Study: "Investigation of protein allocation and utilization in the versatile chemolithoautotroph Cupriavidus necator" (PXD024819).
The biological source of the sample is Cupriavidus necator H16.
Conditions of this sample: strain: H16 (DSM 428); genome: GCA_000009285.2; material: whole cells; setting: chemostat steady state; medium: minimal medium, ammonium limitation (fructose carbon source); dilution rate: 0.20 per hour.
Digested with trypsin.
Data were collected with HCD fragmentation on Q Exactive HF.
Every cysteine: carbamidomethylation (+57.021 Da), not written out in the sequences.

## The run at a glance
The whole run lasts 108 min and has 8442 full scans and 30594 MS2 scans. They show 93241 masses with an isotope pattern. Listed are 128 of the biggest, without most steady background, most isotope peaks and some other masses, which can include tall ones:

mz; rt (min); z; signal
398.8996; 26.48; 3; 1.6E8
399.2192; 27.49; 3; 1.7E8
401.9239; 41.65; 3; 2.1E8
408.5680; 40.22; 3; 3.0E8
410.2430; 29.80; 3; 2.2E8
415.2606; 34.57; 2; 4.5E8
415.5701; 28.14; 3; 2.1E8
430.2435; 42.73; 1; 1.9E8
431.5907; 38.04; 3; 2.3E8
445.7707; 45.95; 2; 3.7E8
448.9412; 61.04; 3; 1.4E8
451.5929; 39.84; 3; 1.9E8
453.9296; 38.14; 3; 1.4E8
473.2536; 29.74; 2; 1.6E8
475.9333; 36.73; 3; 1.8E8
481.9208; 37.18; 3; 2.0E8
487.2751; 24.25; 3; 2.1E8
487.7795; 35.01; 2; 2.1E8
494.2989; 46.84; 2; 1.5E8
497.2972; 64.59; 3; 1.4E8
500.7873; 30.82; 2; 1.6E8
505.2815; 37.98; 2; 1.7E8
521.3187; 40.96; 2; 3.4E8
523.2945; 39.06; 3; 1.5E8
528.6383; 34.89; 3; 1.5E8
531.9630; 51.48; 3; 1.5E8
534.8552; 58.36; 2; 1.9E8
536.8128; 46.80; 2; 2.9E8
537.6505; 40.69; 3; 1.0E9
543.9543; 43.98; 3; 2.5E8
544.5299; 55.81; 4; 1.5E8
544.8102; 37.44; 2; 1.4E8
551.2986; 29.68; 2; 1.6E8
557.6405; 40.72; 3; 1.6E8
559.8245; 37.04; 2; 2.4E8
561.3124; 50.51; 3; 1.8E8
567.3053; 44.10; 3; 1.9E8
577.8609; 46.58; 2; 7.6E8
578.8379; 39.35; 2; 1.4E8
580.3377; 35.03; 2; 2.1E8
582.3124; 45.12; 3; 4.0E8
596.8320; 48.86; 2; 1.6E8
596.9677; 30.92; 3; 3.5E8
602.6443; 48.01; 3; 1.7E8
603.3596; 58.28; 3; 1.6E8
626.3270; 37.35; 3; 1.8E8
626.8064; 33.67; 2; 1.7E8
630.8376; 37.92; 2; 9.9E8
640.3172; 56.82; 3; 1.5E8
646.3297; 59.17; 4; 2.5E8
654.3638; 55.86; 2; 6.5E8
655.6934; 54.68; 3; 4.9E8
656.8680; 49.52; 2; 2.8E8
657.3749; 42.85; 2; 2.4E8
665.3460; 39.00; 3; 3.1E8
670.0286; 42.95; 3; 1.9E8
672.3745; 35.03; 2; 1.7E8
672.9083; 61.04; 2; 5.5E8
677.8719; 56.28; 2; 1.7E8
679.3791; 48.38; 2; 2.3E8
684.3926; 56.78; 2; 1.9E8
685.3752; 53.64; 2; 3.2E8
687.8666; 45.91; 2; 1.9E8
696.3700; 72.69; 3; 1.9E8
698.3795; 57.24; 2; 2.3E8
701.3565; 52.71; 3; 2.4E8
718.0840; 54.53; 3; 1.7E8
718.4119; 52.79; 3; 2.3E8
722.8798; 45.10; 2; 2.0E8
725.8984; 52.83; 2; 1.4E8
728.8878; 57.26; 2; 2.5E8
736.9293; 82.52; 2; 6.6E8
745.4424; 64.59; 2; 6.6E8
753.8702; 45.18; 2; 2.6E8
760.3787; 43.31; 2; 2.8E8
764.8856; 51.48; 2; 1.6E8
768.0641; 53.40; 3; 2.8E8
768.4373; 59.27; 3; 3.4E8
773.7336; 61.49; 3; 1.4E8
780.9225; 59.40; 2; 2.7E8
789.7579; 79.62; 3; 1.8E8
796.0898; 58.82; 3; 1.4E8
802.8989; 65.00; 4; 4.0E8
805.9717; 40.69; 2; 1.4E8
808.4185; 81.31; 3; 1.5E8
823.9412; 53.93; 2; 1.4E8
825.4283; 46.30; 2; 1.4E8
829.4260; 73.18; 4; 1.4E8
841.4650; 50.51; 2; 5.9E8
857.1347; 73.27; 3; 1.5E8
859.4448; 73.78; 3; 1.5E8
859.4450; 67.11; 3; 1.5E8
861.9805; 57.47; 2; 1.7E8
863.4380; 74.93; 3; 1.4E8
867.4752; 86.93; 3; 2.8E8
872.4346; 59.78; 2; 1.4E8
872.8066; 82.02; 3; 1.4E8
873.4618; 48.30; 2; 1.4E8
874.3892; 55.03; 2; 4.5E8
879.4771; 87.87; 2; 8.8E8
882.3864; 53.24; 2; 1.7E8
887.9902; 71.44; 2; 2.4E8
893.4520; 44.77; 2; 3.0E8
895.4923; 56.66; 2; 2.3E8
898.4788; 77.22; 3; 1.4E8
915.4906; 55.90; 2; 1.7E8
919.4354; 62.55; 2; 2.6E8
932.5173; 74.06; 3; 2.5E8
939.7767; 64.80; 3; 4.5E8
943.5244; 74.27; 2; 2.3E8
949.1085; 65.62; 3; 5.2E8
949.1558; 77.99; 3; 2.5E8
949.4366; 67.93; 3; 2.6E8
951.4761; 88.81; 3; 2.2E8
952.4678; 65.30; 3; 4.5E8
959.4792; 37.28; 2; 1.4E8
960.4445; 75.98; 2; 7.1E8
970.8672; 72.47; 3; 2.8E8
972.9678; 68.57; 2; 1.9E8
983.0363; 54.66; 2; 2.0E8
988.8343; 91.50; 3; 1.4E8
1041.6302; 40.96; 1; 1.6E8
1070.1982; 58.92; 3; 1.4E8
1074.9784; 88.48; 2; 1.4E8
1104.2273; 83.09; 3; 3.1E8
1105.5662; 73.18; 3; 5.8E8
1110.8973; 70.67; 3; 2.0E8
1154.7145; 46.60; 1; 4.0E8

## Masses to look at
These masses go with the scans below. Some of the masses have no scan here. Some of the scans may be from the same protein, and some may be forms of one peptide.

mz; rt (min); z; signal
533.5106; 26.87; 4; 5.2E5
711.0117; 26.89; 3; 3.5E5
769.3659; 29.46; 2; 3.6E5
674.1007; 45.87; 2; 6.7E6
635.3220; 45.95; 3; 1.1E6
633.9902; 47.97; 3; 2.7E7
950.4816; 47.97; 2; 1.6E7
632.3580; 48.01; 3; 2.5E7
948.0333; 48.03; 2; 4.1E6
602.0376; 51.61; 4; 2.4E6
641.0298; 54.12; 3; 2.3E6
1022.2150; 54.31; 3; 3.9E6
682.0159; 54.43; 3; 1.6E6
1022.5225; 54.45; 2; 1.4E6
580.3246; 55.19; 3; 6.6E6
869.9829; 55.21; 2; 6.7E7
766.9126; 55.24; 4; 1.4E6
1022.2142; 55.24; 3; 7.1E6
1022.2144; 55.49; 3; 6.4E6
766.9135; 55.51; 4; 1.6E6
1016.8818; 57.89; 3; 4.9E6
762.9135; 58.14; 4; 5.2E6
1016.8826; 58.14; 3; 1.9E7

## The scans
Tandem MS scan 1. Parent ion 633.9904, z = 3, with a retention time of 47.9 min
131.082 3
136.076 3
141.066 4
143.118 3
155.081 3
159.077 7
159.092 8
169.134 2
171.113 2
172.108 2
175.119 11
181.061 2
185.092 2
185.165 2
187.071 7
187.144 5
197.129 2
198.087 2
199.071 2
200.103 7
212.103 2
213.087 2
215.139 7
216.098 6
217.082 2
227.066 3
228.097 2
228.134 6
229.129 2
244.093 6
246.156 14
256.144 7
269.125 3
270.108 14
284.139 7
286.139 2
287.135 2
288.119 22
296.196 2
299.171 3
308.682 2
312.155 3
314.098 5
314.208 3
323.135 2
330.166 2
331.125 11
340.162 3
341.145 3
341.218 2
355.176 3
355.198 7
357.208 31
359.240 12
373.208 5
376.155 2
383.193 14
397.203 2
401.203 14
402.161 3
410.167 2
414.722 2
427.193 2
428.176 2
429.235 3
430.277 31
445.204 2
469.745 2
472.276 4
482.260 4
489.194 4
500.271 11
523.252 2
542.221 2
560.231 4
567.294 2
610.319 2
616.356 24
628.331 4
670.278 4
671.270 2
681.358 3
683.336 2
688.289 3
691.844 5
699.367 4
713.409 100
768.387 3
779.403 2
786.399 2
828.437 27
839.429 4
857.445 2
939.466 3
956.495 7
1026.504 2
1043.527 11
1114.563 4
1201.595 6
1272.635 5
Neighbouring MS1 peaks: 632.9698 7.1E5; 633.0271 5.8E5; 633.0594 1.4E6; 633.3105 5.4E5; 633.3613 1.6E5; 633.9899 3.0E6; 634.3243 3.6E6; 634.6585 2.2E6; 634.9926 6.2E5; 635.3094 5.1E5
Likeliest peptide: ADTLVQASASQDPWAIAR
ID confidence: 99%
Identified fragments: 159.077 a2, 159.092 imm. W, 172.108 internal-QA-CO, 175.119 y1, 185.092 internal-DP-CO, 187.071 b2, 187.144 internal-TL-CO, 197.129 internal-TL-H2O, 198.087 internal-SQ-H2O, 199.071 internal-DT-H2O, 200.103 internal-QA, 213.087 internal-DP, 215.139 internal-TL, 216.098 internal-SQ, 217.082 internal-DT, 228.134 internal-VQ, 229.129 y2-NH3, 244.093 internal-QD, 246.156 y2, 256.144 internal-PW-CO, 269.125 internal-QAS-H2O, 270.108 b3-H2O, 284.139 internal-PW, 287.135 internal-QAS, 288.119 b3, 296.196 internal-TLV-H2O, 299.171 internal-VQA, 308.682 y5++, 312.155 internal-DTL-H2O, 314.208 internal-TLV, 330.166 internal-DTL, 331.125 internal-SQD, 341.145 internal-QDP, 341.218 internal-LVQ, 355.176 internal-PWA, 357.208 y6++, 359.240 y3, 373.208 a4, 383.193 b4-H2O, 401.203 b4, 402.161 internal-ASQD, 414.722 y7++, 428.176 internal-SQDP, 429.235 internal-DTLV, 430.277 y4, 469.745 y8-H2O++, 472.276 a5, 482.260 b5-H2O, 500.271 b5, 610.319 b6-H2O, 616.356 y5, 628.331 b6, 681.358 b7-H2O, 691.844 y13-H2O++, 699.367 b7, 713.409 y6, 768.387 b8-H2O, 786.399 b8, 828.437 y7, 839.429 b9-H2O, 939.466 y8-NH3, 956.495 y8, 1026.504 y9-NH3, 1043.527 y9, 1114.563 y10, 1201.595 y11, 1272.635 y12

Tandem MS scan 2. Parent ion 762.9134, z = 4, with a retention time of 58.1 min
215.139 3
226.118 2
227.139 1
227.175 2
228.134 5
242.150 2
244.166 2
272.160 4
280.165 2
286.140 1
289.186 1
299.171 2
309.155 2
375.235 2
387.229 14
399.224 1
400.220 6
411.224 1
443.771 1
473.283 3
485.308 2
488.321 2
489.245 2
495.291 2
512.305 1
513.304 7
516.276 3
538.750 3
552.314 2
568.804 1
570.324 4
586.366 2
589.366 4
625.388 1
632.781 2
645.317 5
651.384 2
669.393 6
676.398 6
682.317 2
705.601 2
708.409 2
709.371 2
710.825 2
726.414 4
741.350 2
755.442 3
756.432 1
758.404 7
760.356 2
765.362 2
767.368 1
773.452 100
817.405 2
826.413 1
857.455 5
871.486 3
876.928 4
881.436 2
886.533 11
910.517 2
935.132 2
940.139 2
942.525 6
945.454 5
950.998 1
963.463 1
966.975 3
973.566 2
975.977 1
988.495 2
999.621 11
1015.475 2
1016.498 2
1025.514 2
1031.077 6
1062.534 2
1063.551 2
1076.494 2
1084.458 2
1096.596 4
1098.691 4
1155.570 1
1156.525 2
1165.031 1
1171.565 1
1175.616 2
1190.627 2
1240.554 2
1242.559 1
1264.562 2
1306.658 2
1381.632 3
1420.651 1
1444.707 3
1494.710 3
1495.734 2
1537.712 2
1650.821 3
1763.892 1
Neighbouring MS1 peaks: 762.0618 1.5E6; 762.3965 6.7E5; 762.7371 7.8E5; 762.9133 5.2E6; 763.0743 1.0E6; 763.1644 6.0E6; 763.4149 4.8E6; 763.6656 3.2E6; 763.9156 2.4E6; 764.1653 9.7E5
Likeliest peptide: TAVQLGVGMMN(deam)GQRPPNPTVLLPSTLVTR
ID confidence: 98%
Identified fragments: 215.139 internal-TL, 227.175 internal-LL, 228.134 internal-VQ, 242.150 internal-QL, 244.166 a3, 272.160 b3, 286.140 internal-PST, 299.171 internal-AVQ, 309.155 internal-PPN, 375.235 y3, 387.229 y7++, 399.224 internal-LPST, 400.220 b4, 443.771 y8++, 485.308 a5, 488.321 y4, 495.291 b5-H2O, 513.304 b5, 552.314 b6-H2O, 570.324 b6, 589.366 y5, 651.384 b7-H2O, 669.393 b7, 676.398 y6, 708.409 b8-H2O, 726.414 b8, 755.442 y7-H2O, 756.432 y7-NH3, 758.404 p-H2O++++, 773.452 y7, 857.455 b9, 876.928 b17++, 886.533 y8, 966.975 b19-H2O++, 973.566 y18++, 975.977 b19++, 988.495 b10, 999.621 y9, 1025.514 b20++, 1031.077 y19++, 1096.596 y20++, 1098.691 y10, 1190.627 y22++, 1444.707 b14

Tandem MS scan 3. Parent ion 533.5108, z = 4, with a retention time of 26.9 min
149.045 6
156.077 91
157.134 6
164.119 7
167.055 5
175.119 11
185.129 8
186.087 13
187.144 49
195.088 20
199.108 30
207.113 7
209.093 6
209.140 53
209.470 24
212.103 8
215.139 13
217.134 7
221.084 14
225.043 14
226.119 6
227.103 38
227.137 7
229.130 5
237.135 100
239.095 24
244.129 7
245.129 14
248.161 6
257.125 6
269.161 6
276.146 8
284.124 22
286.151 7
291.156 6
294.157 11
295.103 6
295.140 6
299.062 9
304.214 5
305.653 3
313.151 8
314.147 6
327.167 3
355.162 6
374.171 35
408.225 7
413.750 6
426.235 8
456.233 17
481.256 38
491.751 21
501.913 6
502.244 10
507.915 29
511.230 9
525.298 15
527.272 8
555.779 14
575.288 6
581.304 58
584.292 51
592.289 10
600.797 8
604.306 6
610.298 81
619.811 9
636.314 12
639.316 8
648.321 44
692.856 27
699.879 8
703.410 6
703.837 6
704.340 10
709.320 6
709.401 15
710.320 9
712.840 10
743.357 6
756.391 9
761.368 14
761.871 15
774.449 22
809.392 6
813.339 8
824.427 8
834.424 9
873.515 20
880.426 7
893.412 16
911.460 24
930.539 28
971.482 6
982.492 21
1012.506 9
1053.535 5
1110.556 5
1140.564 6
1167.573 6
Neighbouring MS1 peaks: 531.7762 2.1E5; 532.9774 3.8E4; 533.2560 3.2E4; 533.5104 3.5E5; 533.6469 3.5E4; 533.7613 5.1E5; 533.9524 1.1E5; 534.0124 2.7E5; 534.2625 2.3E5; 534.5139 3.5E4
Likeliest peptide: HVPFEPEGAGGAASDKPGGTIH
ID confidence: 99%
Identified fragments: 156.077 y1, 186.087 internal-GAG, 187.144 internal-TI-CO, 199.108 internal-EP-CO, 209.093 internal-EP-H2O, 209.140 a2, 212.103 internal-PGG, 215.139 internal-TI, 217.134 internal-PF-CO, 227.103 internal-EP, 237.135 b2, 244.129 internal-DK, 245.129 internal-PF, 257.125 internal-AGGA, 269.161 y2, 284.124 internal-PEG, 291.156 y6++, 305.653 b5++, 313.151 internal-PGGT, 355.162 internal-PEGA, 374.171 internal-PFE, 426.235 internal-PGGTI, 456.233 y9++, 481.256 b4, 491.751 y10++, 507.915 y17+++, 527.272 y11++, 555.779 y12++, 575.288 y13-H2O++, 581.304 y6, 584.292 y13++, 592.289 b5-H2O, 610.298 b5, 619.811 y14++, 639.316 y15-H2O++, 648.321 y15++, 703.837 y16-H2O++, 704.340 y16-H2O++ isotope, 709.401 y7, 712.840 y16++, 761.368 y17++, 761.871 y17++ isotope, 824.427 y8, 893.412 b8, 911.460 y9, 982.492 y10, 1053.535 y11, 1110.556 y12, 1167.573 y13

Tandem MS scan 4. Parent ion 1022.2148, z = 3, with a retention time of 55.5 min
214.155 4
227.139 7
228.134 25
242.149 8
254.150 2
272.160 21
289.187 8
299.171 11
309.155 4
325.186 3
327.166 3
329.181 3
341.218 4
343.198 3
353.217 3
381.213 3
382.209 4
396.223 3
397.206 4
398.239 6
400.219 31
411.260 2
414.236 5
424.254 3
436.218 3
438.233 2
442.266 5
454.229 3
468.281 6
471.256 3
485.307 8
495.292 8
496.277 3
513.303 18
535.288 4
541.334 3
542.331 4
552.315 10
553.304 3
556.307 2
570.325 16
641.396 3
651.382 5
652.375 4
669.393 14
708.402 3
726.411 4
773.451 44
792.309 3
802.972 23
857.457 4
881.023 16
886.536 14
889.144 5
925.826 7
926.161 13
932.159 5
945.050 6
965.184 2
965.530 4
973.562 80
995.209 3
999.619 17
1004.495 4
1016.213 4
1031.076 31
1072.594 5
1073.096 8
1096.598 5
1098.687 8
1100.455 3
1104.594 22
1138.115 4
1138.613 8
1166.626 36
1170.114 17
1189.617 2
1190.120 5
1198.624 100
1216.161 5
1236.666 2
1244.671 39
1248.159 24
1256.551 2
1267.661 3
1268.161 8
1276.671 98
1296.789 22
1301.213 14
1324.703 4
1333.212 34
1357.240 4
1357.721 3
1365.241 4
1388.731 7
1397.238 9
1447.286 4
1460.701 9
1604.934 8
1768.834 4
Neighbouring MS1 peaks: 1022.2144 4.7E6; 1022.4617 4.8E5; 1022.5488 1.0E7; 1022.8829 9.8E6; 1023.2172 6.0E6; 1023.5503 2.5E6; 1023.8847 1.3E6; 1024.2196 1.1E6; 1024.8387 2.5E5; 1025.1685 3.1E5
Against scan 2, this peptide measures about 16.00 Da heavier. The peaks in common include that scan's b8, b9, y7, y8, y9, y10, y18++ and y19++. Shifted by that mass, divided by the ion's charge: scan 2's b10 to 1004.495, b14 to 1460.701, y20++ to 1104.594, y22++ to 1198.624.
Likeliest peptide: TAVQLGVGMM(ox)N(deam)GQRPPNPTVLLPSTLVTR
ID confidence: 90%
Other candidates: TAVQLGVGM(ox)MN(deam)GQRPPNPTVLLPSTLVTR (confidence 5%)
The site of the modification is ambiguous.
Identified fragments for the first candidate: 214.155 internal-QL-CO, 228.134 internal-VQ, 242.149 internal-QL, 254.150 b3-H2O, 272.160 b3, 299.171 internal-AVQ, 309.155 internal-PPN, 341.218 internal-VQL, 382.209 b4-H2O, 398.239 internal-VQLG, 400.219 b4, 411.260 internal-PTVL, 485.307 a5, 495.292 b5-H2O, 496.277 b5-NH3, 513.303 b5, 541.334 y10-NH3++, 542.331 a6, 552.315 b6-H2O, 553.304 b6-NH3, 570.325 b6, 641.396 a7, 651.382 b7-H2O, 669.393 b7, 708.402 b8-H2O, 726.411 b8, 773.451 y7, 802.972 y15++, 857.457 b9, 881.023 y16++, 886.536 y8, 945.050 y17++, 973.562 y18++, 999.619 y9, 1004.495 b10, 1016.213 p-H2O+++, 1031.076 y19++, 1072.594 y20-CH4SO++, 1073.096 y20-CH4SO++ isotope, 1098.687 y10, 1104.594 y20++, 1138.115 y21-CH4SO++, 1138.613 y21-CH4SO++ isotope, 1166.626 y22-CH4SO++, 1170.114 y21++, 1189.617 y22-H2O++, 1190.120 y22-NH3++, 1198.624 y22++, 1216.161 y23-CH4SO++, 1244.671 y24-CH4SO++, 1248.159 y23++, 1267.661 y24-H2O++, 1268.161 y24-NH3++, 1276.671 y24++, 1296.789 y12, 1301.213 y25-CH4SO++, 1324.703 y25-NH3++, 1333.212 y25++, 1365.241 y26-CH4SO++, 1388.731 y26-NH3++, 1397.238 y26++, 1460.701 b14, 1604.934 y15, 1768.834 b17

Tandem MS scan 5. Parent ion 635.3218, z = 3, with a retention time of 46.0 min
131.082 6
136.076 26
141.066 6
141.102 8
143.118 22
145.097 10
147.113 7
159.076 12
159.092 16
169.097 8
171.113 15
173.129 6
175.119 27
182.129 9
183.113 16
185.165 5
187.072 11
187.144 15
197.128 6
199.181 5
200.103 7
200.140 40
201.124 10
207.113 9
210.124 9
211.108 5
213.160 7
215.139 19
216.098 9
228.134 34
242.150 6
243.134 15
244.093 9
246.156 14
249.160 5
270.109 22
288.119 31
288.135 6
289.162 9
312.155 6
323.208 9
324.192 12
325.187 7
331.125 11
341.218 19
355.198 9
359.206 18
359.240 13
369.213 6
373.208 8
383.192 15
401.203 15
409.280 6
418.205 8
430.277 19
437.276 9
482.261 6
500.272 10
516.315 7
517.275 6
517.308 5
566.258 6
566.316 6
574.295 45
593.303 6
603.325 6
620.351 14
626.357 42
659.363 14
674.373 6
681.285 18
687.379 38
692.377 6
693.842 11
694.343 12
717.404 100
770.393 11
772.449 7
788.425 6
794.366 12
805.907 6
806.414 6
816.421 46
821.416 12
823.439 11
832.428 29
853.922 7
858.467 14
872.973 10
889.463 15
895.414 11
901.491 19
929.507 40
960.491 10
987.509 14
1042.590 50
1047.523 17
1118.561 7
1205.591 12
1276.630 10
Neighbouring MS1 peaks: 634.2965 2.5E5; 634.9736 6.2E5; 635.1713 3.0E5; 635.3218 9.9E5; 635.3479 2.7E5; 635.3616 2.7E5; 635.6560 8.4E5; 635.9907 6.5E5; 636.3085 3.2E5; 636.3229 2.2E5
Relative to scan 1, the neutral mass is about 3.99 Da heavier. Recurring here: that scan's b2, b3, b4, b5, y1, y2, y3 and y4. Shifted by that mass, divided by the ion's charge: scan 1's y5 to 620.351, y6 to 717.404, y6++ to 359.206, y7 to 832.428, y8 to 960.491.
Likeliest peptide: ADTLVQASASQDPW(kyn)AIAR
ID confidence: 90%
Identified fragments: 159.076 a2, 159.092 imm. W, 175.119 y1, 187.072 b2, 246.156 y2, 270.109 b3-H2O, 288.119 b3, 331.125 internal-SQD, 341.218 internal-LVQ, 359.206 y6++, 359.240 y3, 373.208 a4, 383.192 b4-H2O, 401.203 b4, 430.277 y4, 482.261 b5-H2O, 500.272 b5, 603.325 y5-NH3, 620.351 y5, 693.842 y13-H2O++, 694.343 y13-H2O++ isotope, 717.404 y6, 832.428 y7, 960.491 y8, 1047.523 y9, 1118.561 y10, 1205.591 y11, 1276.630 y12

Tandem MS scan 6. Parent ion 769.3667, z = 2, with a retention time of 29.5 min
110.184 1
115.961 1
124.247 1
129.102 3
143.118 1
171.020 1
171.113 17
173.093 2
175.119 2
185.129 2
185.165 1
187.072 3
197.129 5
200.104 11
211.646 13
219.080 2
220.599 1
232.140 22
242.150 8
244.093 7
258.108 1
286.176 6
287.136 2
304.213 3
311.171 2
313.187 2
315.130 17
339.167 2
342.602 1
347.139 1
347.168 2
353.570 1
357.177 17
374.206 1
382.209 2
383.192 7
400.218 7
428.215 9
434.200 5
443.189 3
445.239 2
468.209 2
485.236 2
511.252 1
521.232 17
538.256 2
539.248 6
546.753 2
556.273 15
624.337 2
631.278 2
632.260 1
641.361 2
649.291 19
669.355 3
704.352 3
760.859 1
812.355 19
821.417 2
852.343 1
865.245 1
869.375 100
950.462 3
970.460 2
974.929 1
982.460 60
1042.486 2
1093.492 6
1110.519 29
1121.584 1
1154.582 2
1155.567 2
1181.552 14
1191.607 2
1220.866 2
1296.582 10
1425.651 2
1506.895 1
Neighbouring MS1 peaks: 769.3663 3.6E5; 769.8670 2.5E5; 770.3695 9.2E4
Likeliest peptide: LGADAQLGYQSSDGR
ID confidence: 99%
Identified fragments: 143.118 a2, 171.113 b2, 175.119 y1, 187.072 internal-AD, 200.104 internal-AQ, 232.140 y2, 242.150 b3, 244.093 internal-GAD, 258.108 internal-ADA, 313.187 internal-AQL, 315.130 internal-DAQ, 339.167 b4-H2O, 347.168 y3, 357.177 b4, 400.218 a5, 428.215 b5, 434.200 y4, 521.232 y5, 539.248 b6-NH3, 546.753 y10-H2O++, 556.273 b6, 631.278 y6-H2O, 632.260 y6-NH3, 641.361 a7, 649.291 y6, 669.355 b7, 760.859 p-NH3++, 812.355 y7, 852.343 y8-NH3, 869.375 y8, 982.460 y9, 1093.492 y10-NH3, 1110.519 y10, 1181.552 y11, 1296.582 y12

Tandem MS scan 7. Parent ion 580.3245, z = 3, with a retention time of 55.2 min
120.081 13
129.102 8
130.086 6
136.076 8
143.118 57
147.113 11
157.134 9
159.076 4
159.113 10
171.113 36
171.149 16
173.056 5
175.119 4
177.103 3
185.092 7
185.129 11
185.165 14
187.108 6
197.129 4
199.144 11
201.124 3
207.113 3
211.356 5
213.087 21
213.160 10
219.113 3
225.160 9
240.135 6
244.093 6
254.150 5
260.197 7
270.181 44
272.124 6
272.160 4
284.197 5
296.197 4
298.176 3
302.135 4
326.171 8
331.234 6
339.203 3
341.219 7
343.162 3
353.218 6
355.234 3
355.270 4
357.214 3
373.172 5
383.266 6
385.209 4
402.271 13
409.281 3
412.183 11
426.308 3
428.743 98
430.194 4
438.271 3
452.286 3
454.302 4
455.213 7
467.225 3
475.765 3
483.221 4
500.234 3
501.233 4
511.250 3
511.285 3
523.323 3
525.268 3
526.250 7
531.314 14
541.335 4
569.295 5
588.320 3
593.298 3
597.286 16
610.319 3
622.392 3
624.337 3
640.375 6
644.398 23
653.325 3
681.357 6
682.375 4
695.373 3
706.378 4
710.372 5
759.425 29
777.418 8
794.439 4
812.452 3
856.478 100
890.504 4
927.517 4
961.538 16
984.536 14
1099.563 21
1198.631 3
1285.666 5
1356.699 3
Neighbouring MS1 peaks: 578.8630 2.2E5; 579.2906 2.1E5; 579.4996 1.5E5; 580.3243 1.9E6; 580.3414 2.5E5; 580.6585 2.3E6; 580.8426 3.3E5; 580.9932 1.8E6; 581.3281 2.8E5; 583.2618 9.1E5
Likeliest peptide: GIVIASVDGAPDIEAALK
ID confidence: 99%
Identified fragments: 129.102 y1-H2O, 130.086 y1-NH3, 143.118 a2, 147.113 y1, 157.134 internal-IA-CO, 159.076 internal-AS, 159.113 internal-SV-CO, 171.113 b2, 173.056 internal-DG, 185.092 internal-PD-CO, 185.129 internal-IA, 185.165 internal-IV-CO, 187.108 internal-SV, 213.087 internal-PD, 213.160 internal-IV, 244.093 internal-DGA, 254.150 internal-IAS-H2O, 260.197 y2, 270.181 b3, 272.124 internal-VDG, 272.160 internal-IAS, 284.197 internal-VIA, 302.135 internal-SVD, 326.171 internal-PDI, 331.234 y3, 343.162 internal-VDGA, 355.270 a4, 373.172 internal-ASVD, 383.266 b4, 385.209 internal-IEAA, 402.271 y4, 426.308 a5, 428.743 y8++, 454.302 b5, 455.213 internal-PDIE, 523.323 b6-H2O, 526.250 internal-PDIEA, 531.314 y5, 541.335 b6, 597.286 internal-PDIEAA, 622.392 b7-H2O, 644.398 y6, 759.425 y7, 794.439 b9-H2O, 812.452 b9, 856.478 y8, 927.517 y9, 984.536 y10, 1099.563 y11, 1198.631 y12, 1285.666 y13, 1356.699 y14

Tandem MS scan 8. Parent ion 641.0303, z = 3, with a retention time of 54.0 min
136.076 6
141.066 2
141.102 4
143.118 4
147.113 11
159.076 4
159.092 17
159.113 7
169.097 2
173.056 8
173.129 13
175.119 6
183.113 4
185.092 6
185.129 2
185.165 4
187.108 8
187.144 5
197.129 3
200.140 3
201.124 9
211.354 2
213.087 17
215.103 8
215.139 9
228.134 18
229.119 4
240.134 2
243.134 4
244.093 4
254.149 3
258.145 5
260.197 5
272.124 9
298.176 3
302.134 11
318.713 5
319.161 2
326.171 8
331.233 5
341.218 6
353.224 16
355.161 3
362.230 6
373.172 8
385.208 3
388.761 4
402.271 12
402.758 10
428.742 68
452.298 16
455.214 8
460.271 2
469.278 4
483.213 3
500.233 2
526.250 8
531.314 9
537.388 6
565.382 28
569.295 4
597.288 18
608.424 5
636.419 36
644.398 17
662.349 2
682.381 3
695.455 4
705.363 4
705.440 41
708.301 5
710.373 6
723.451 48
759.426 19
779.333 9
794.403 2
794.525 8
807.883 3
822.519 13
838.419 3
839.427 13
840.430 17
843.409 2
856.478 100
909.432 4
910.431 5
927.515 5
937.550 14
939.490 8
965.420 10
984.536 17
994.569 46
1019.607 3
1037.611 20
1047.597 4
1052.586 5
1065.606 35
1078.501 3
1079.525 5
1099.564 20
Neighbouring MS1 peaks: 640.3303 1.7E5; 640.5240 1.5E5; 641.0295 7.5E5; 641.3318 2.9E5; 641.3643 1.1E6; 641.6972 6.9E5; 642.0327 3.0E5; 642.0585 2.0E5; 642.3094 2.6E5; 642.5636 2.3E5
Compared with scan 7, this peptide measures about 182.12 Da heavier. Shared peaks include scan 7's y5, y6, y7, y8, y8++, y9, y10 and y11. Moved by the same mass: scan 7's b3 to 452.298 (b4 here), b4 to 565.382 (b5 here), b5 to 636.419 (b6 here), b6 to 723.451 (b7 here), b9 to 994.569 (b10 here).
Likeliest peptide: (+26)-RGIVIASVDGAPDIEAALK
ID confidence: 85%
Identified fragments: 141.066 internal-AS-H2O, 141.102 internal-AP-CO, 147.113 y1, 159.076 internal-AS, 159.113 internal-SV-CO, 169.097 internal-AP, 173.056 internal-DG, 185.092 internal-PD-CO, 185.129 internal-IA, 187.108 internal-SV, 201.124 internal-DI-CO, 213.087 internal-PD, 215.103 internal-VD, 215.139 internal-IE-CO, 229.119 internal-DI, 240.134 internal-ASV-H2O, 243.134 internal-IE, 244.093 internal-DGA, 258.145 internal-ASV, 260.197 y2, 272.124 internal-VDG, 302.134 internal-SVD, 318.713 b6++, 326.171 internal-PDI, 331.233 y3, 362.230 b7++, 373.172 internal-ASVD, 385.208 internal-IEAA, 402.271 y4, 402.758 b8-H2O++, 428.742 y8++, 452.298 b4, 455.214 internal-PDIE, 460.271 b9-H2O++, 469.278 b9++, 526.250 internal-PDIEA, 531.314 y5, 537.388 a5, 565.382 b5, 597.288 internal-PDIEAA, 608.424 a6, 636.419 b6, 644.398 y6, 695.455 a7, 705.440 b7-H2O, 723.451 b7, 759.426 y7, 794.525 a8, 822.519 b8, 856.478 y8, 927.515 y9, 937.550 b9, 984.536 y10, 994.569 b10, 1037.611 a11, 1047.597 b11-H2O, 1065.606 b11, 1099.564 y11

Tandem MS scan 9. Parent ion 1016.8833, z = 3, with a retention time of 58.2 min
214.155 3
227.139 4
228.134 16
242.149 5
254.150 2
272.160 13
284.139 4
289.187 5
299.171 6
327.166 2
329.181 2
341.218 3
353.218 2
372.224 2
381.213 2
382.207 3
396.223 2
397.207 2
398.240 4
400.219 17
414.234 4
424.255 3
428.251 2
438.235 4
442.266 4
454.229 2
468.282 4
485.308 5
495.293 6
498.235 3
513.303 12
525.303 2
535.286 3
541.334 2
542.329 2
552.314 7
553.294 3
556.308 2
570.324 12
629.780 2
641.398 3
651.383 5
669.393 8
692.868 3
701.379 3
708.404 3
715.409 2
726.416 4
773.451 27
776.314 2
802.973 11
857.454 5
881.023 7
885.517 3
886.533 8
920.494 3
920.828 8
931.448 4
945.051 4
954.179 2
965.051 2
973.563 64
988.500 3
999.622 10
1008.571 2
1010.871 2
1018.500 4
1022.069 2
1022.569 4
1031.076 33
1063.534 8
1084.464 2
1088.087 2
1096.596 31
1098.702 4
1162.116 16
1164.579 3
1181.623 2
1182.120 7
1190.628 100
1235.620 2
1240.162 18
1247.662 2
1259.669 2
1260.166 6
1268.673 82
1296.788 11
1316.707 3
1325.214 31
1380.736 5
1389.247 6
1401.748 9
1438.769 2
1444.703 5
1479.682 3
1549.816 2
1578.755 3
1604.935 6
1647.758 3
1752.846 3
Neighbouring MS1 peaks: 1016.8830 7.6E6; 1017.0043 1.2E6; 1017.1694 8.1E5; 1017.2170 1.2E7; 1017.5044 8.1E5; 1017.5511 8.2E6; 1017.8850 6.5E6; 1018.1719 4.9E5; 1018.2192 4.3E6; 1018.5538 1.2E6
The same neutral mass as scan 2, in a different charge state and at about the same time. Shared peaks include that scan's b14, y7, y8, y9, y18++, y19++, y20++ and y22++.
Likeliest peptide: TAVQLGVGMMN(deam)GQRPPNPTVLLPSTLVTR
ID confidence: 99%
Identified fragments: 214.155 internal-QL-CO, 228.134 internal-VQ, 242.149 internal-QL, 254.150 b3-H2O, 272.160 b3, 299.171 internal-AVQ, 341.218 internal-VQL, 372.224 a4, 382.207 b4-H2O, 398.240 internal-VQLG, 400.219 b4, 485.308 a5, 495.293 b5-H2O, 513.303 b5, 541.334 y10-NH3++, 542.329 a6, 552.314 b6-H2O, 553.294 b6-NH3, 570.324 b6, 641.398 a7, 651.383 b7-H2O, 669.393 b7, 708.404 b8-H2O, 726.416 b8, 773.451 y7, 802.973 y15++, 857.454 b9, 881.023 y16++, 886.533 y8, 945.051 y17++, 965.051 y18-NH3++, 973.563 y18++, 988.500 b10, 999.622 y9, 1010.871 p-H2O+++, 1022.069 y19-H2O++, 1022.569 y19-NH3++, 1031.076 y19++, 1088.087 y20-NH3++, 1096.596 y20++, 1162.116 y21++, 1181.623 y22-H2O++, 1182.120 y22-NH3++, 1190.628 y22++, 1240.162 y23++, 1259.669 y24-H2O++, 1260.166 y24-NH3++, 1268.673 y24++, 1296.788 y12, 1316.707 y25-NH3++, 1325.214 y25++, 1380.736 y26-NH3++, 1389.247 y26++, 1438.769 y27++, 1444.703 b14, 1604.935 y15, 1752.846 b17

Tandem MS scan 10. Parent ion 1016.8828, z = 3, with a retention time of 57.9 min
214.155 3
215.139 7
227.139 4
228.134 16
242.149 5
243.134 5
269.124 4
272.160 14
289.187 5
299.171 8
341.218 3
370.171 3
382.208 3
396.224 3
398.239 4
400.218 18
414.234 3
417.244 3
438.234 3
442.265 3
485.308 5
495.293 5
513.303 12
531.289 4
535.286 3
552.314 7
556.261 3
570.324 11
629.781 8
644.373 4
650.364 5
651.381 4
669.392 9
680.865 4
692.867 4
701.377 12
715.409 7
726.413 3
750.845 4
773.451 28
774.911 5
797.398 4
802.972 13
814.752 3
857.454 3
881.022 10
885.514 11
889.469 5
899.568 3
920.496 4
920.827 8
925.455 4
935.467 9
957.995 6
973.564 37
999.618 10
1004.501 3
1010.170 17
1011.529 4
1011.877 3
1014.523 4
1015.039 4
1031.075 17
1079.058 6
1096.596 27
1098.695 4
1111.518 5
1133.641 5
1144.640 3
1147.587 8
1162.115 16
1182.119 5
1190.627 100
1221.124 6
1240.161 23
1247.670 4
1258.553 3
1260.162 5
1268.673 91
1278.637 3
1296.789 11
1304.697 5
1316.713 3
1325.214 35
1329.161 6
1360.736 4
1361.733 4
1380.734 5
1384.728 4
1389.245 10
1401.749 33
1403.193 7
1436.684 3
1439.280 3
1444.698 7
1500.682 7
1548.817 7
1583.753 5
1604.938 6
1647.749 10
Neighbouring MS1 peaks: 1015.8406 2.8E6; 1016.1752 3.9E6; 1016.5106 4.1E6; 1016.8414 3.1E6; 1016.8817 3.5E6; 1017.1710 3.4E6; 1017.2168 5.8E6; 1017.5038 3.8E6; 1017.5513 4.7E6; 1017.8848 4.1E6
Same precursor as scan 9 and at about the same time. Recurring here: that scan's y19++, y20++, y21++, y22++, y23++, y24++, y25++ and y26++.
Likeliest peptide: TAVQLGVGMMN(deam)GQRPPNPTVLLPSTLVTR
ID confidence: 99%
Identified fragments: 214.155 internal-QL-CO, 215.139 internal-TL, 228.134 internal-VQ, 242.149 internal-QL, 272.160 b3, 299.171 internal-AVQ, 341.218 internal-VQL, 382.208 b4-H2O, 398.239 internal-VQLG, 400.218 b4, 485.308 a5, 495.293 b5-H2O, 513.303 b5, 552.314 b6-H2O, 570.324 b6, 651.381 b7-H2O, 669.392 b7, 726.413 b8, 773.451 y7, 802.972 y15++, 857.454 b9, 881.022 y16++, 925.455 b18++, 973.564 y18++, 999.618 y9, 1031.075 y19++, 1096.596 y20++, 1098.695 y10, 1162.115 y21++, 1182.119 y22-NH3++, 1190.627 y22++, 1240.161 y23++, 1260.162 y24-NH3++, 1268.673 y24++, 1296.789 y12, 1325.214 y25++, 1380.734 y26-NH3++, 1389.245 y26++, 1444.698 b14, 1604.938 y15

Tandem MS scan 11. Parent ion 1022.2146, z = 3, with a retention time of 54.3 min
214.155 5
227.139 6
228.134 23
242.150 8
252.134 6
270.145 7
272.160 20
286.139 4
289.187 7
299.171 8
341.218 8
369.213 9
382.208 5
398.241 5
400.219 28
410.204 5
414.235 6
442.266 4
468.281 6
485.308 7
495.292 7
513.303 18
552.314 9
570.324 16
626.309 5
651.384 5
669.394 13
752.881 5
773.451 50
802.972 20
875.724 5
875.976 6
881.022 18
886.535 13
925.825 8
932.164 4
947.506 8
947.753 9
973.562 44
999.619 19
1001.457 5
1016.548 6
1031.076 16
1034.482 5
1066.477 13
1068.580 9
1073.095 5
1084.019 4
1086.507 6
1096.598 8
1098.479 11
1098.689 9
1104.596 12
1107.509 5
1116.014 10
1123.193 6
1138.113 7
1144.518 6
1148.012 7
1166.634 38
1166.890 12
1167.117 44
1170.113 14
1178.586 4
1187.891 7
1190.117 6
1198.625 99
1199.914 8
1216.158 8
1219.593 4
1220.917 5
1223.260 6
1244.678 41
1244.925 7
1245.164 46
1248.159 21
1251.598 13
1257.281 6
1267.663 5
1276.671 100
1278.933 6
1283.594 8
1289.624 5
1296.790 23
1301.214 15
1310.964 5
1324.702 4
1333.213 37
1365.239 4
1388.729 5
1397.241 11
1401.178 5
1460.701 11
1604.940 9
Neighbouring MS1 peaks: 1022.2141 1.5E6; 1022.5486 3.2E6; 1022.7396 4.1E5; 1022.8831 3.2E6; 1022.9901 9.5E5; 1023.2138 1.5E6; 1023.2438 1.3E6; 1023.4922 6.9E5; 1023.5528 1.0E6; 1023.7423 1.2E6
Same precursor as scan 4. Recurring here: scan 4's y19++, y20++, y21++, y22++, y23++, y24++, y25++ and y26++.
Likeliest peptide: TAVQLGVGMM(ox)N(deam)GQRPPNPTVLLPSTLVTR
ID confidence: 75%
Other candidates: TAVQLGVGM(ox)MN(deam)GQRPPNPTVLLPSTLVTR (confidence 25%)
The site of the modification is ambiguous.
Identified fragments for the first candidate: 214.155 internal-QL-CO, 228.134 internal-VQ, 242.150 internal-QL, 272.160 b3, 286.139 internal-PST, 299.171 internal-AVQ, 341.218 internal-VQL, 382.208 b4-H2O, 398.241 internal-VQLG, 400.219 b4, 410.204 internal-PNPT, 485.308 a5, 495.292 b5-H2O, 513.303 b5, 552.314 b6-H2O, 570.324 b6, 651.384 b7-H2O, 669.394 b7, 773.451 y7, 802.972 y15++, 881.022 y16++, 886.535 y8, 973.562 y18++, 999.619 y9, 1016.548 p-NH3+++, 1031.076 y19++, 1098.689 y10, 1104.596 y20++, 1138.113 y21-CH4SO++, 1170.113 y21++, 1190.117 y22-NH3++, 1198.625 y22++, 1216.158 y23-CH4SO++, 1244.678 y24-CH4SO++, 1248.159 y23++, 1267.663 y24-H2O++, 1276.671 y24++, 1296.790 y12, 1301.214 y25-CH4SO++, 1324.702 y25-NH3++, 1333.213 y25++, 1365.239 y26-CH4SO++, 1388.729 y26-NH3++, 1397.241 y26++, 1460.701 b14, 1604.940 y15

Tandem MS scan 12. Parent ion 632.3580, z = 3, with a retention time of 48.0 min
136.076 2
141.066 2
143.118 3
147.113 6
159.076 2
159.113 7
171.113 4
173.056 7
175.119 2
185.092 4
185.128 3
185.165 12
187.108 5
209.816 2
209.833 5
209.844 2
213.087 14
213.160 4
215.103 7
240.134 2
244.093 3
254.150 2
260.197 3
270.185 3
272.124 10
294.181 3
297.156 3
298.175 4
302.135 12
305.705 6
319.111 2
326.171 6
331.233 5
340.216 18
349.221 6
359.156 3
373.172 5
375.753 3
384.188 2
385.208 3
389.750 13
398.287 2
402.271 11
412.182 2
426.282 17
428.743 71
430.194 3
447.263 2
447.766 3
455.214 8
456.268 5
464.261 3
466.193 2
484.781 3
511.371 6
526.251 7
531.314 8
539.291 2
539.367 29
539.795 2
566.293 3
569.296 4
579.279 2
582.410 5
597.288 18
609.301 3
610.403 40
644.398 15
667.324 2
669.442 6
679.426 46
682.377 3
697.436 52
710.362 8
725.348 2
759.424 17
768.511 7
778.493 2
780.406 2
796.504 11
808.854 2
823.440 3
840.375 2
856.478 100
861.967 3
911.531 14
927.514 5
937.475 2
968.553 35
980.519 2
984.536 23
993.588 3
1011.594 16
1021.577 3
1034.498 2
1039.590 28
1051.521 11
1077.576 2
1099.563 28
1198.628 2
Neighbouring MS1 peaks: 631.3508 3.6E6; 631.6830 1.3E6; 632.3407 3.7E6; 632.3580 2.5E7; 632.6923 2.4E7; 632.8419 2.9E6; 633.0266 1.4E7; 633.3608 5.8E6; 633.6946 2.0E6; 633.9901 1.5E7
Relative to scan 8, the neutral mass is about 26.02 Da lighter. Recurring here: that scan's y5, y6, y7, y8, y8++, y9, y10 and y11. Shifted by that mass, divided by the ion's charge: that scan's b4 to 426.282, b5 to 539.367, b6 to 610.403, b6++ to 305.705, b7 to 697.436.
Likeliest peptide: RGIVIASVDGAPDIEAALK
ID confidence: 99%
Identified fragments: 141.066 internal-AS-H2O, 143.118 internal-GI-CO, 147.113 y1, 159.076 internal-AS, 159.113 internal-SV-CO, 171.113 internal-GI, 173.056 internal-DG, 185.092 internal-PD-CO, 185.128 internal-IA, 185.165 internal-IV-CO, 187.108 internal-SV, 213.087 internal-PD, 213.160 internal-IV, 215.103 internal-VD, 244.093 internal-DGA, 260.197 y2, 270.185 b5++, 272.124 internal-VDG, 302.135 internal-SVD, 305.705 b6++, 326.171 internal-PDI, 331.233 y3, 340.216 b7-H2O++, 349.221 b7++, 359.156 internal-SVDG, 373.172 internal-ASVD, 385.208 internal-IEAA, 389.750 b8-H2O++, 398.287 a4, 402.271 y4, 426.282 b4, 428.743 y8++, 447.263 b9-H2O++, 455.214 internal-PDIE, 456.268 b9++, 464.261 y9++, 484.781 b10++, 511.371 a5, 526.251 internal-PDIEA, 531.314 y5, 539.367 b5, 582.410 a6, 597.288 internal-PDIEAA, 610.403 b6, 644.398 y6, 669.442 a7, 679.426 b7-H2O, 697.436 b7, 759.424 y7, 768.511 a8, 778.493 b8-H2O, 796.504 b8, 856.478 y8, 911.531 b9, 927.514 y9, 968.553 b10, 984.536 y10, 1011.594 a11, 1021.577 b11-H2O, 1039.590 b11, 1099.563 y11, 1198.628 y12

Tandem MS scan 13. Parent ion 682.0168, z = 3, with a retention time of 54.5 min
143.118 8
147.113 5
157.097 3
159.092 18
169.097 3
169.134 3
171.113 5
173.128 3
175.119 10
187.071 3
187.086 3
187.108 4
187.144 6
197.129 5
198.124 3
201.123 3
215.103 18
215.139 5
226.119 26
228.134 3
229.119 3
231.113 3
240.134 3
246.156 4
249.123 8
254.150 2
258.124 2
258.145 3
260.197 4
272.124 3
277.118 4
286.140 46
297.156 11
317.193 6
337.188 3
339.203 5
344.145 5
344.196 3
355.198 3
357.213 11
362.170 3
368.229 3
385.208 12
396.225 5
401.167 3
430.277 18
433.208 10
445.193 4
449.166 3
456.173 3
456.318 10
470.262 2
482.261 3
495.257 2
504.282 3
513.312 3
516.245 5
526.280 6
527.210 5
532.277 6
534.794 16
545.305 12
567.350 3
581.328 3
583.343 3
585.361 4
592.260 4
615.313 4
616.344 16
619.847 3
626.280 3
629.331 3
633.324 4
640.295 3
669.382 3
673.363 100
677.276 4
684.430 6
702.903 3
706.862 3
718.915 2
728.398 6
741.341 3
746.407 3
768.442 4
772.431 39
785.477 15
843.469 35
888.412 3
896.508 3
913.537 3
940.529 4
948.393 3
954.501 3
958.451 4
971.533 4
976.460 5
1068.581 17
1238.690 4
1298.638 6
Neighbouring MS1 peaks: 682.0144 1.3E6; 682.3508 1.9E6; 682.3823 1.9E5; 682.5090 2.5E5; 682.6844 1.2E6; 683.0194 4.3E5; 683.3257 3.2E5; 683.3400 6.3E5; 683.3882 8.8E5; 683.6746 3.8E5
Likeliest peptide: VDAVFTIN(deam)DPQAVGADLAAR
ID confidence: 98%
Identified fragments: 143.118 internal-AV-CO, 157.097 internal-VG, 171.113 internal-AV, 175.119 y1, 187.071 internal-DA, 187.108 a2, 187.144 internal-TI-CO, 197.129 internal-TI-H2O, 198.124 internal-PQ-CO, 201.123 internal-IN(deam)-CO, 215.103 b2, 215.139 internal-TI, 226.119 internal-PQ, 228.134 internal-AVG, 229.119 internal-IN(deam), 231.113 internal-FT-H2O, 246.156 y2, 249.123 internal-FT, 258.145 a3, 286.140 b3, 297.156 internal-PQA, 317.193 y3, 337.188 y7++, 344.145 internal-IN(deam)D, 357.213 a4, 385.208 b4, 396.225 internal-PQAV, 430.277 y4, 433.208 internal-DAVF, 445.193 internal-TIN(deam)D, 456.173 internal-N(deam)DPQ, 504.282 a5, 526.280 y11-NH3++, 532.277 b5, 534.794 y11++, 545.305 y5, 615.313 b6-H2O, 616.344 y6, 633.324 b6, 673.363 y7, 728.398 b7-H2O, 746.407 b7, 772.431 y8, 843.469 y9, 954.501 y10-NH3, 958.451 b9-H2O, 971.533 y10, 976.460 b9, 1068.581 y11, 1298.638 y13

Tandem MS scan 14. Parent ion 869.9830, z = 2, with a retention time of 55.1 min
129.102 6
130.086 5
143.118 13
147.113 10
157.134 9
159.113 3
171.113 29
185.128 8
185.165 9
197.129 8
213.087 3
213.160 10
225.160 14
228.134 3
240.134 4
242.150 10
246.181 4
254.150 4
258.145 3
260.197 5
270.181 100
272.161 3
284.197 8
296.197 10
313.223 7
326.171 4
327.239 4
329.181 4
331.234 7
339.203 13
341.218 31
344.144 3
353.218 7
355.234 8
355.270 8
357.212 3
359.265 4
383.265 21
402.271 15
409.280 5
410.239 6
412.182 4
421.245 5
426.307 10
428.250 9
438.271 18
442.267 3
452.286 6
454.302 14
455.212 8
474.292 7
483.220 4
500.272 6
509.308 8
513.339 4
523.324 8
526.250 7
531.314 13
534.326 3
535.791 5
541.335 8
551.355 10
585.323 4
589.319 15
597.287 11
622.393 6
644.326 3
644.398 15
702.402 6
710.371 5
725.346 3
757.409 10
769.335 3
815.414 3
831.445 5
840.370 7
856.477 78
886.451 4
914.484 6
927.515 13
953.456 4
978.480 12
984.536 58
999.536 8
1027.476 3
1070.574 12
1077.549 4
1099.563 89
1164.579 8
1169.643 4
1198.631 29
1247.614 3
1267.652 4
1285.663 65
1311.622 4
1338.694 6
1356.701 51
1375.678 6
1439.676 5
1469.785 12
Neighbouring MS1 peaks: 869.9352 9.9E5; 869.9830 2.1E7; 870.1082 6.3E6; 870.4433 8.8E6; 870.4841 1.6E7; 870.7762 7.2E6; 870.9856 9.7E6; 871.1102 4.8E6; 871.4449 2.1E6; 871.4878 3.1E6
Same neutral mass as scan 7, in a different charge state and at about the same time. Shared peaks include that scan's y6, y8, y9, y10, y11, y12, y13 and y14.
Likeliest peptide: GIVIASVDGAPDIEAALK
ID confidence: 99%
Identified fragments: 129.102 y1-H2O, 130.086 y1-NH3, 143.118 a2, 147.113 y1, 157.134 internal-IA-CO, 171.113 b2, 185.128 internal-IA, 185.165 internal-IV-CO, 213.087 internal-PD, 213.160 internal-IV, 240.134 internal-ASV-H2O, 254.150 internal-IAS-H2O, 258.145 internal-ASV, 260.197 y2, 270.181 b3, 272.161 internal-IAS, 284.197 internal-VIA, 313.223 y3-H2O, 326.171 internal-PDI, 331.234 y3, 355.270 a4, 383.265 b4, 402.271 y4, 426.307 a5, 454.302 b5, 455.212 internal-PDIE, 513.339 a6, 523.324 b6-H2O, 526.250 internal-PDIEA, 531.314 y5, 541.335 b6, 597.287 internal-PDIEAA, 622.393 b7-H2O, 644.398 y6, 856.477 y8, 927.515 y9, 984.536 y10, 1077.549 b12-H2O, 1099.563 y11, 1198.631 y12, 1267.652 y13-H2O, 1285.663 y13, 1338.694 y14-H2O, 1356.701 y14, 1469.785 y15

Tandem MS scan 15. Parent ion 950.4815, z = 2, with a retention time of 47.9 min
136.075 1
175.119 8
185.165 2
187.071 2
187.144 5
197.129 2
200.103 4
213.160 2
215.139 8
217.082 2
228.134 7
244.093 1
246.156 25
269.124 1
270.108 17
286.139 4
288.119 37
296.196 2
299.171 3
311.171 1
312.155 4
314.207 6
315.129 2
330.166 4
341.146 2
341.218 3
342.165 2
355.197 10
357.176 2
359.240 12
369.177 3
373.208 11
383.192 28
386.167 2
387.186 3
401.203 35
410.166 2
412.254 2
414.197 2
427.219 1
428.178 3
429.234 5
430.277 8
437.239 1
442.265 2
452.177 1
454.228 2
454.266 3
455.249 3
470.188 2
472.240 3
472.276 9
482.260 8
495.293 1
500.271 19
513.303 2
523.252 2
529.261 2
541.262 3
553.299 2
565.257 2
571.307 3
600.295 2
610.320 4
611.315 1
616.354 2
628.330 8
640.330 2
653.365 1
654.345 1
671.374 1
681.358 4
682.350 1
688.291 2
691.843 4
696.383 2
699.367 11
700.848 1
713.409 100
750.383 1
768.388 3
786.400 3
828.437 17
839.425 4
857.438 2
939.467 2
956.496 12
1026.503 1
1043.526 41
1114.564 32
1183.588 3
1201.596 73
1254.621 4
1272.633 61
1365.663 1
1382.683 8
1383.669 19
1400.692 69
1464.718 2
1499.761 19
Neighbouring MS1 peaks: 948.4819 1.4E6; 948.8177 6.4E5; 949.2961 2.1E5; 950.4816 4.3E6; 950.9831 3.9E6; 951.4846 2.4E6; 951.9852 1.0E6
The same neutral mass as scan 1, at another charge and at about the same time. The peaks in common include scan 1's y5, y6, y7, y8, y9, y10, y11 and y12.
Likeliest peptide: ADTLVQASASQDPWAIAR
ID confidence: 99%
Identified fragments: 175.119 y1, 185.165 internal-LV-CO, 187.071 b2, 187.144 internal-TL-CO, 197.129 internal-TL-H2O, 200.103 internal-QA, 213.160 internal-LV, 215.139 internal-TL, 217.082 internal-DT, 228.134 internal-VQ, 244.093 internal-QD, 246.156 y2, 270.108 b3-H2O, 288.119 b3, 296.196 internal-TLV-H2O, 299.171 internal-VQA, 312.155 internal-DTL-H2O, 314.207 internal-TLV, 330.166 internal-DTL, 341.146 internal-QDP, 341.218 internal-LVQ, 359.240 y3, 373.208 a4, 383.192 b4-H2O, 401.203 b4, 412.254 internal-LVQA, 428.178 internal-SQDP, 429.234 internal-DTLV, 430.277 y4, 442.265 internal-TLVQ, 472.276 a5, 482.260 b5-H2O, 500.271 b5, 610.320 b6-H2O, 616.354 y5, 628.330 b6, 671.374 a7, 681.358 b7-H2O, 691.843 y13-H2O++, 696.383 y6-NH3, 699.367 b7, 700.848 y13++, 713.409 y6, 750.383 y14++, 768.388 b8-H2O, 786.400 b8, 828.437 y7, 839.425 b9-H2O, 857.438 b9, 939.467 y8-NH3, 956.496 y8, 1026.503 y9-NH3, 1043.526 y9, 1114.564 y10, 1183.588 y11-H2O, 1201.596 y11, 1254.621 y12-H2O, 1272.633 y12, 1382.683 y13-H2O, 1383.669 y13-NH3, 1400.692 y13, 1499.761 y14

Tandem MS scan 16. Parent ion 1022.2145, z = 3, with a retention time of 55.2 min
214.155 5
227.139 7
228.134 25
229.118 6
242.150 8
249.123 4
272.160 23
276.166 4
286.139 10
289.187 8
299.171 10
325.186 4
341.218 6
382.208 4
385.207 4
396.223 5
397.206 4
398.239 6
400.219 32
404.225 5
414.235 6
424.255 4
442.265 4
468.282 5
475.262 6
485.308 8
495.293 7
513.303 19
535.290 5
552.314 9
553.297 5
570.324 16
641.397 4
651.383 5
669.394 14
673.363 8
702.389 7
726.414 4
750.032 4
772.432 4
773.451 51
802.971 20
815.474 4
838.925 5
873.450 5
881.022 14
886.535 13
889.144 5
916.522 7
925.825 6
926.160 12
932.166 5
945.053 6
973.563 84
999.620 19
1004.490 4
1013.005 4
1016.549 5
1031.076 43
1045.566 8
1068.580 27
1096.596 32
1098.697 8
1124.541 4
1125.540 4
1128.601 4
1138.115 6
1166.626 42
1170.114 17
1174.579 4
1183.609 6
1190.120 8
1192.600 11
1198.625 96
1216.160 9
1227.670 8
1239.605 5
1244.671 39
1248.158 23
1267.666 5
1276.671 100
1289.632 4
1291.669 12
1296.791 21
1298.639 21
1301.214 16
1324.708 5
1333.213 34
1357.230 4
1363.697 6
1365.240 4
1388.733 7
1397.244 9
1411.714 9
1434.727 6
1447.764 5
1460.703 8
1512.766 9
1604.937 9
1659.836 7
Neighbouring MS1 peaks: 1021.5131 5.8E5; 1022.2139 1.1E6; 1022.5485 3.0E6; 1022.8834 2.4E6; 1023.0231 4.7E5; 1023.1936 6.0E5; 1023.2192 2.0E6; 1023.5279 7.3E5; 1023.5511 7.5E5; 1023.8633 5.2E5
The same precursor as scan 4 and at about the same time. A modification may sit on another residue here, which would move the fragments between the two sites. The peaks in common include scan 4's y18++, y19++, y21++, y22++, y23++, y24++, y25++ and y26++.
Likeliest peptide: TAVQLGVGM(ox)MN(deam)GQRPPNPTVLLPSTLVTR
ID confidence: 98%
Identified fragments: 214.155 internal-QL-CO, 228.134 internal-VQ, 242.150 internal-QL, 272.160 b3, 276.166 y2, 286.139 internal-PST, 299.171 internal-AVQ, 341.218 internal-VQL, 382.208 b4-H2O, 398.239 internal-VQLG, 400.219 b4, 485.308 a5, 495.293 b5-H2O, 513.303 b5, 552.314 b6-H2O, 553.297 b6-NH3, 570.324 b6, 641.397 a7, 651.383 b7-H2O, 669.394 b7, 726.414 b8, 773.451 y7, 802.971 y15++, 873.450 b9, 881.022 y16++, 886.535 y8, 945.053 y17++, 973.563 y18++, 999.620 y9, 1004.490 b10, 1031.076 y19++, 1096.596 y20++, 1098.697 y10, 1138.115 y21-CH4SO++, 1166.626 y22-CH4SO++, 1170.114 y21++, 1190.120 y22-NH3++, 1198.625 y22++, 1216.160 y23-CH4SO++, 1244.671 y24-CH4SO++, 1248.158 y23++, 1267.666 y24-H2O++, 1276.671 y24++, 1296.791 y12, 1301.214 y25-CH4SO++, 1324.708 y25-NH3++, 1333.213 y25++, 1365.240 y26-CH4SO++, 1388.733 y26-NH3++, 1397.244 y26++, 1460.703 b14, 1604.937 y15

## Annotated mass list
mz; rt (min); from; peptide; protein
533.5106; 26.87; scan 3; HVPFEPEGAGGAASDKPGGTIH; Uncharacterized protein (Q0K512)
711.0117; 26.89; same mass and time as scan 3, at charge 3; HVPFEPEGAGGAASDKPGGTIH; Uncharacterized protein (Q0K512)
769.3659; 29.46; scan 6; LGADAQLGYQSSDGR; Uncharacterized protein (Q0K512)
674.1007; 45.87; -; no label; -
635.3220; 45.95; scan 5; ADTLVQASASQDPW(kyn)AIAR; frcB
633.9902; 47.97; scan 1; ADTLVQASASQDPWAIAR; frcB
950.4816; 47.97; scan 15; ADTLVQASASQDPWAIAR; frcB
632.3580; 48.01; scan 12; RGIVIASVDGAPDIEAALK; frcB
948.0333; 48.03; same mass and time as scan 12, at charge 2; RGIVIASVDGAPDIEAALK; frcB
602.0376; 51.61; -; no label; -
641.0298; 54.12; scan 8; (+26)-RGIVIASVDGAPDIEAALK; frcB
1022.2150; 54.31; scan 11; TAVQLGVGMM(ox)N(deam)GQRPPNPTVLLPSTLVTR (site uncertain); frcB
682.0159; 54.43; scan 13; VDAVFTIN(deam)DPQAVGADLAAR; frcB
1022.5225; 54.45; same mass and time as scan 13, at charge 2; VDAVFTIN(deam)DPQAVGADLAAR; frcB
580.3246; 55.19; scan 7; GIVIASVDGAPDIEAALK; frcB
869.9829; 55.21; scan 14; GIVIASVDGAPDIEAALK; frcB
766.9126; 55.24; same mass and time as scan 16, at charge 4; TAVQLGVGM(ox)MN(deam)GQRPPNPTVLLPSTLVTR; frcB
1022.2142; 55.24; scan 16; TAVQLGVGM(ox)MN(deam)GQRPPNPTVLLPSTLVTR; frcB
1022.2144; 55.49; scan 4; TAVQLGVGMM(ox)N(deam)GQRPPNPTVLLPSTLVTR (site uncertain); frcB
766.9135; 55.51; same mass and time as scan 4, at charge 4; TAVQLGVGMM(ox)N(deam)GQRPPNPTVLLPSTLVTR (site uncertain); frcB
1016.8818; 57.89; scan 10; TAVQLGVGMMN(deam)GQRPPNPTVLLPSTLVTR; frcB
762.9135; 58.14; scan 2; TAVQLGVGMMN(deam)GQRPPNPTVLLPSTLVTR; frcB
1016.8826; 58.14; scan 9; TAVQLGVGMMN(deam)GQRPPNPTVLLPSTLVTR; frcB

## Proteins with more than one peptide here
- Scans 1, 2, 4, 5, 7, 8, 9, 10, 11, 12, 13, 14, 15 and 16: 5 peptides of ABC transporter (frcB, Q0K137). These scans cover residues 226-245 and 250-315 of its 328 residues.
- Scans 3 and 6: 2 peptides of Uncharacterized protein (H16_B0106, Q0K512). These scans cover residues 88-124 of its 124 residues.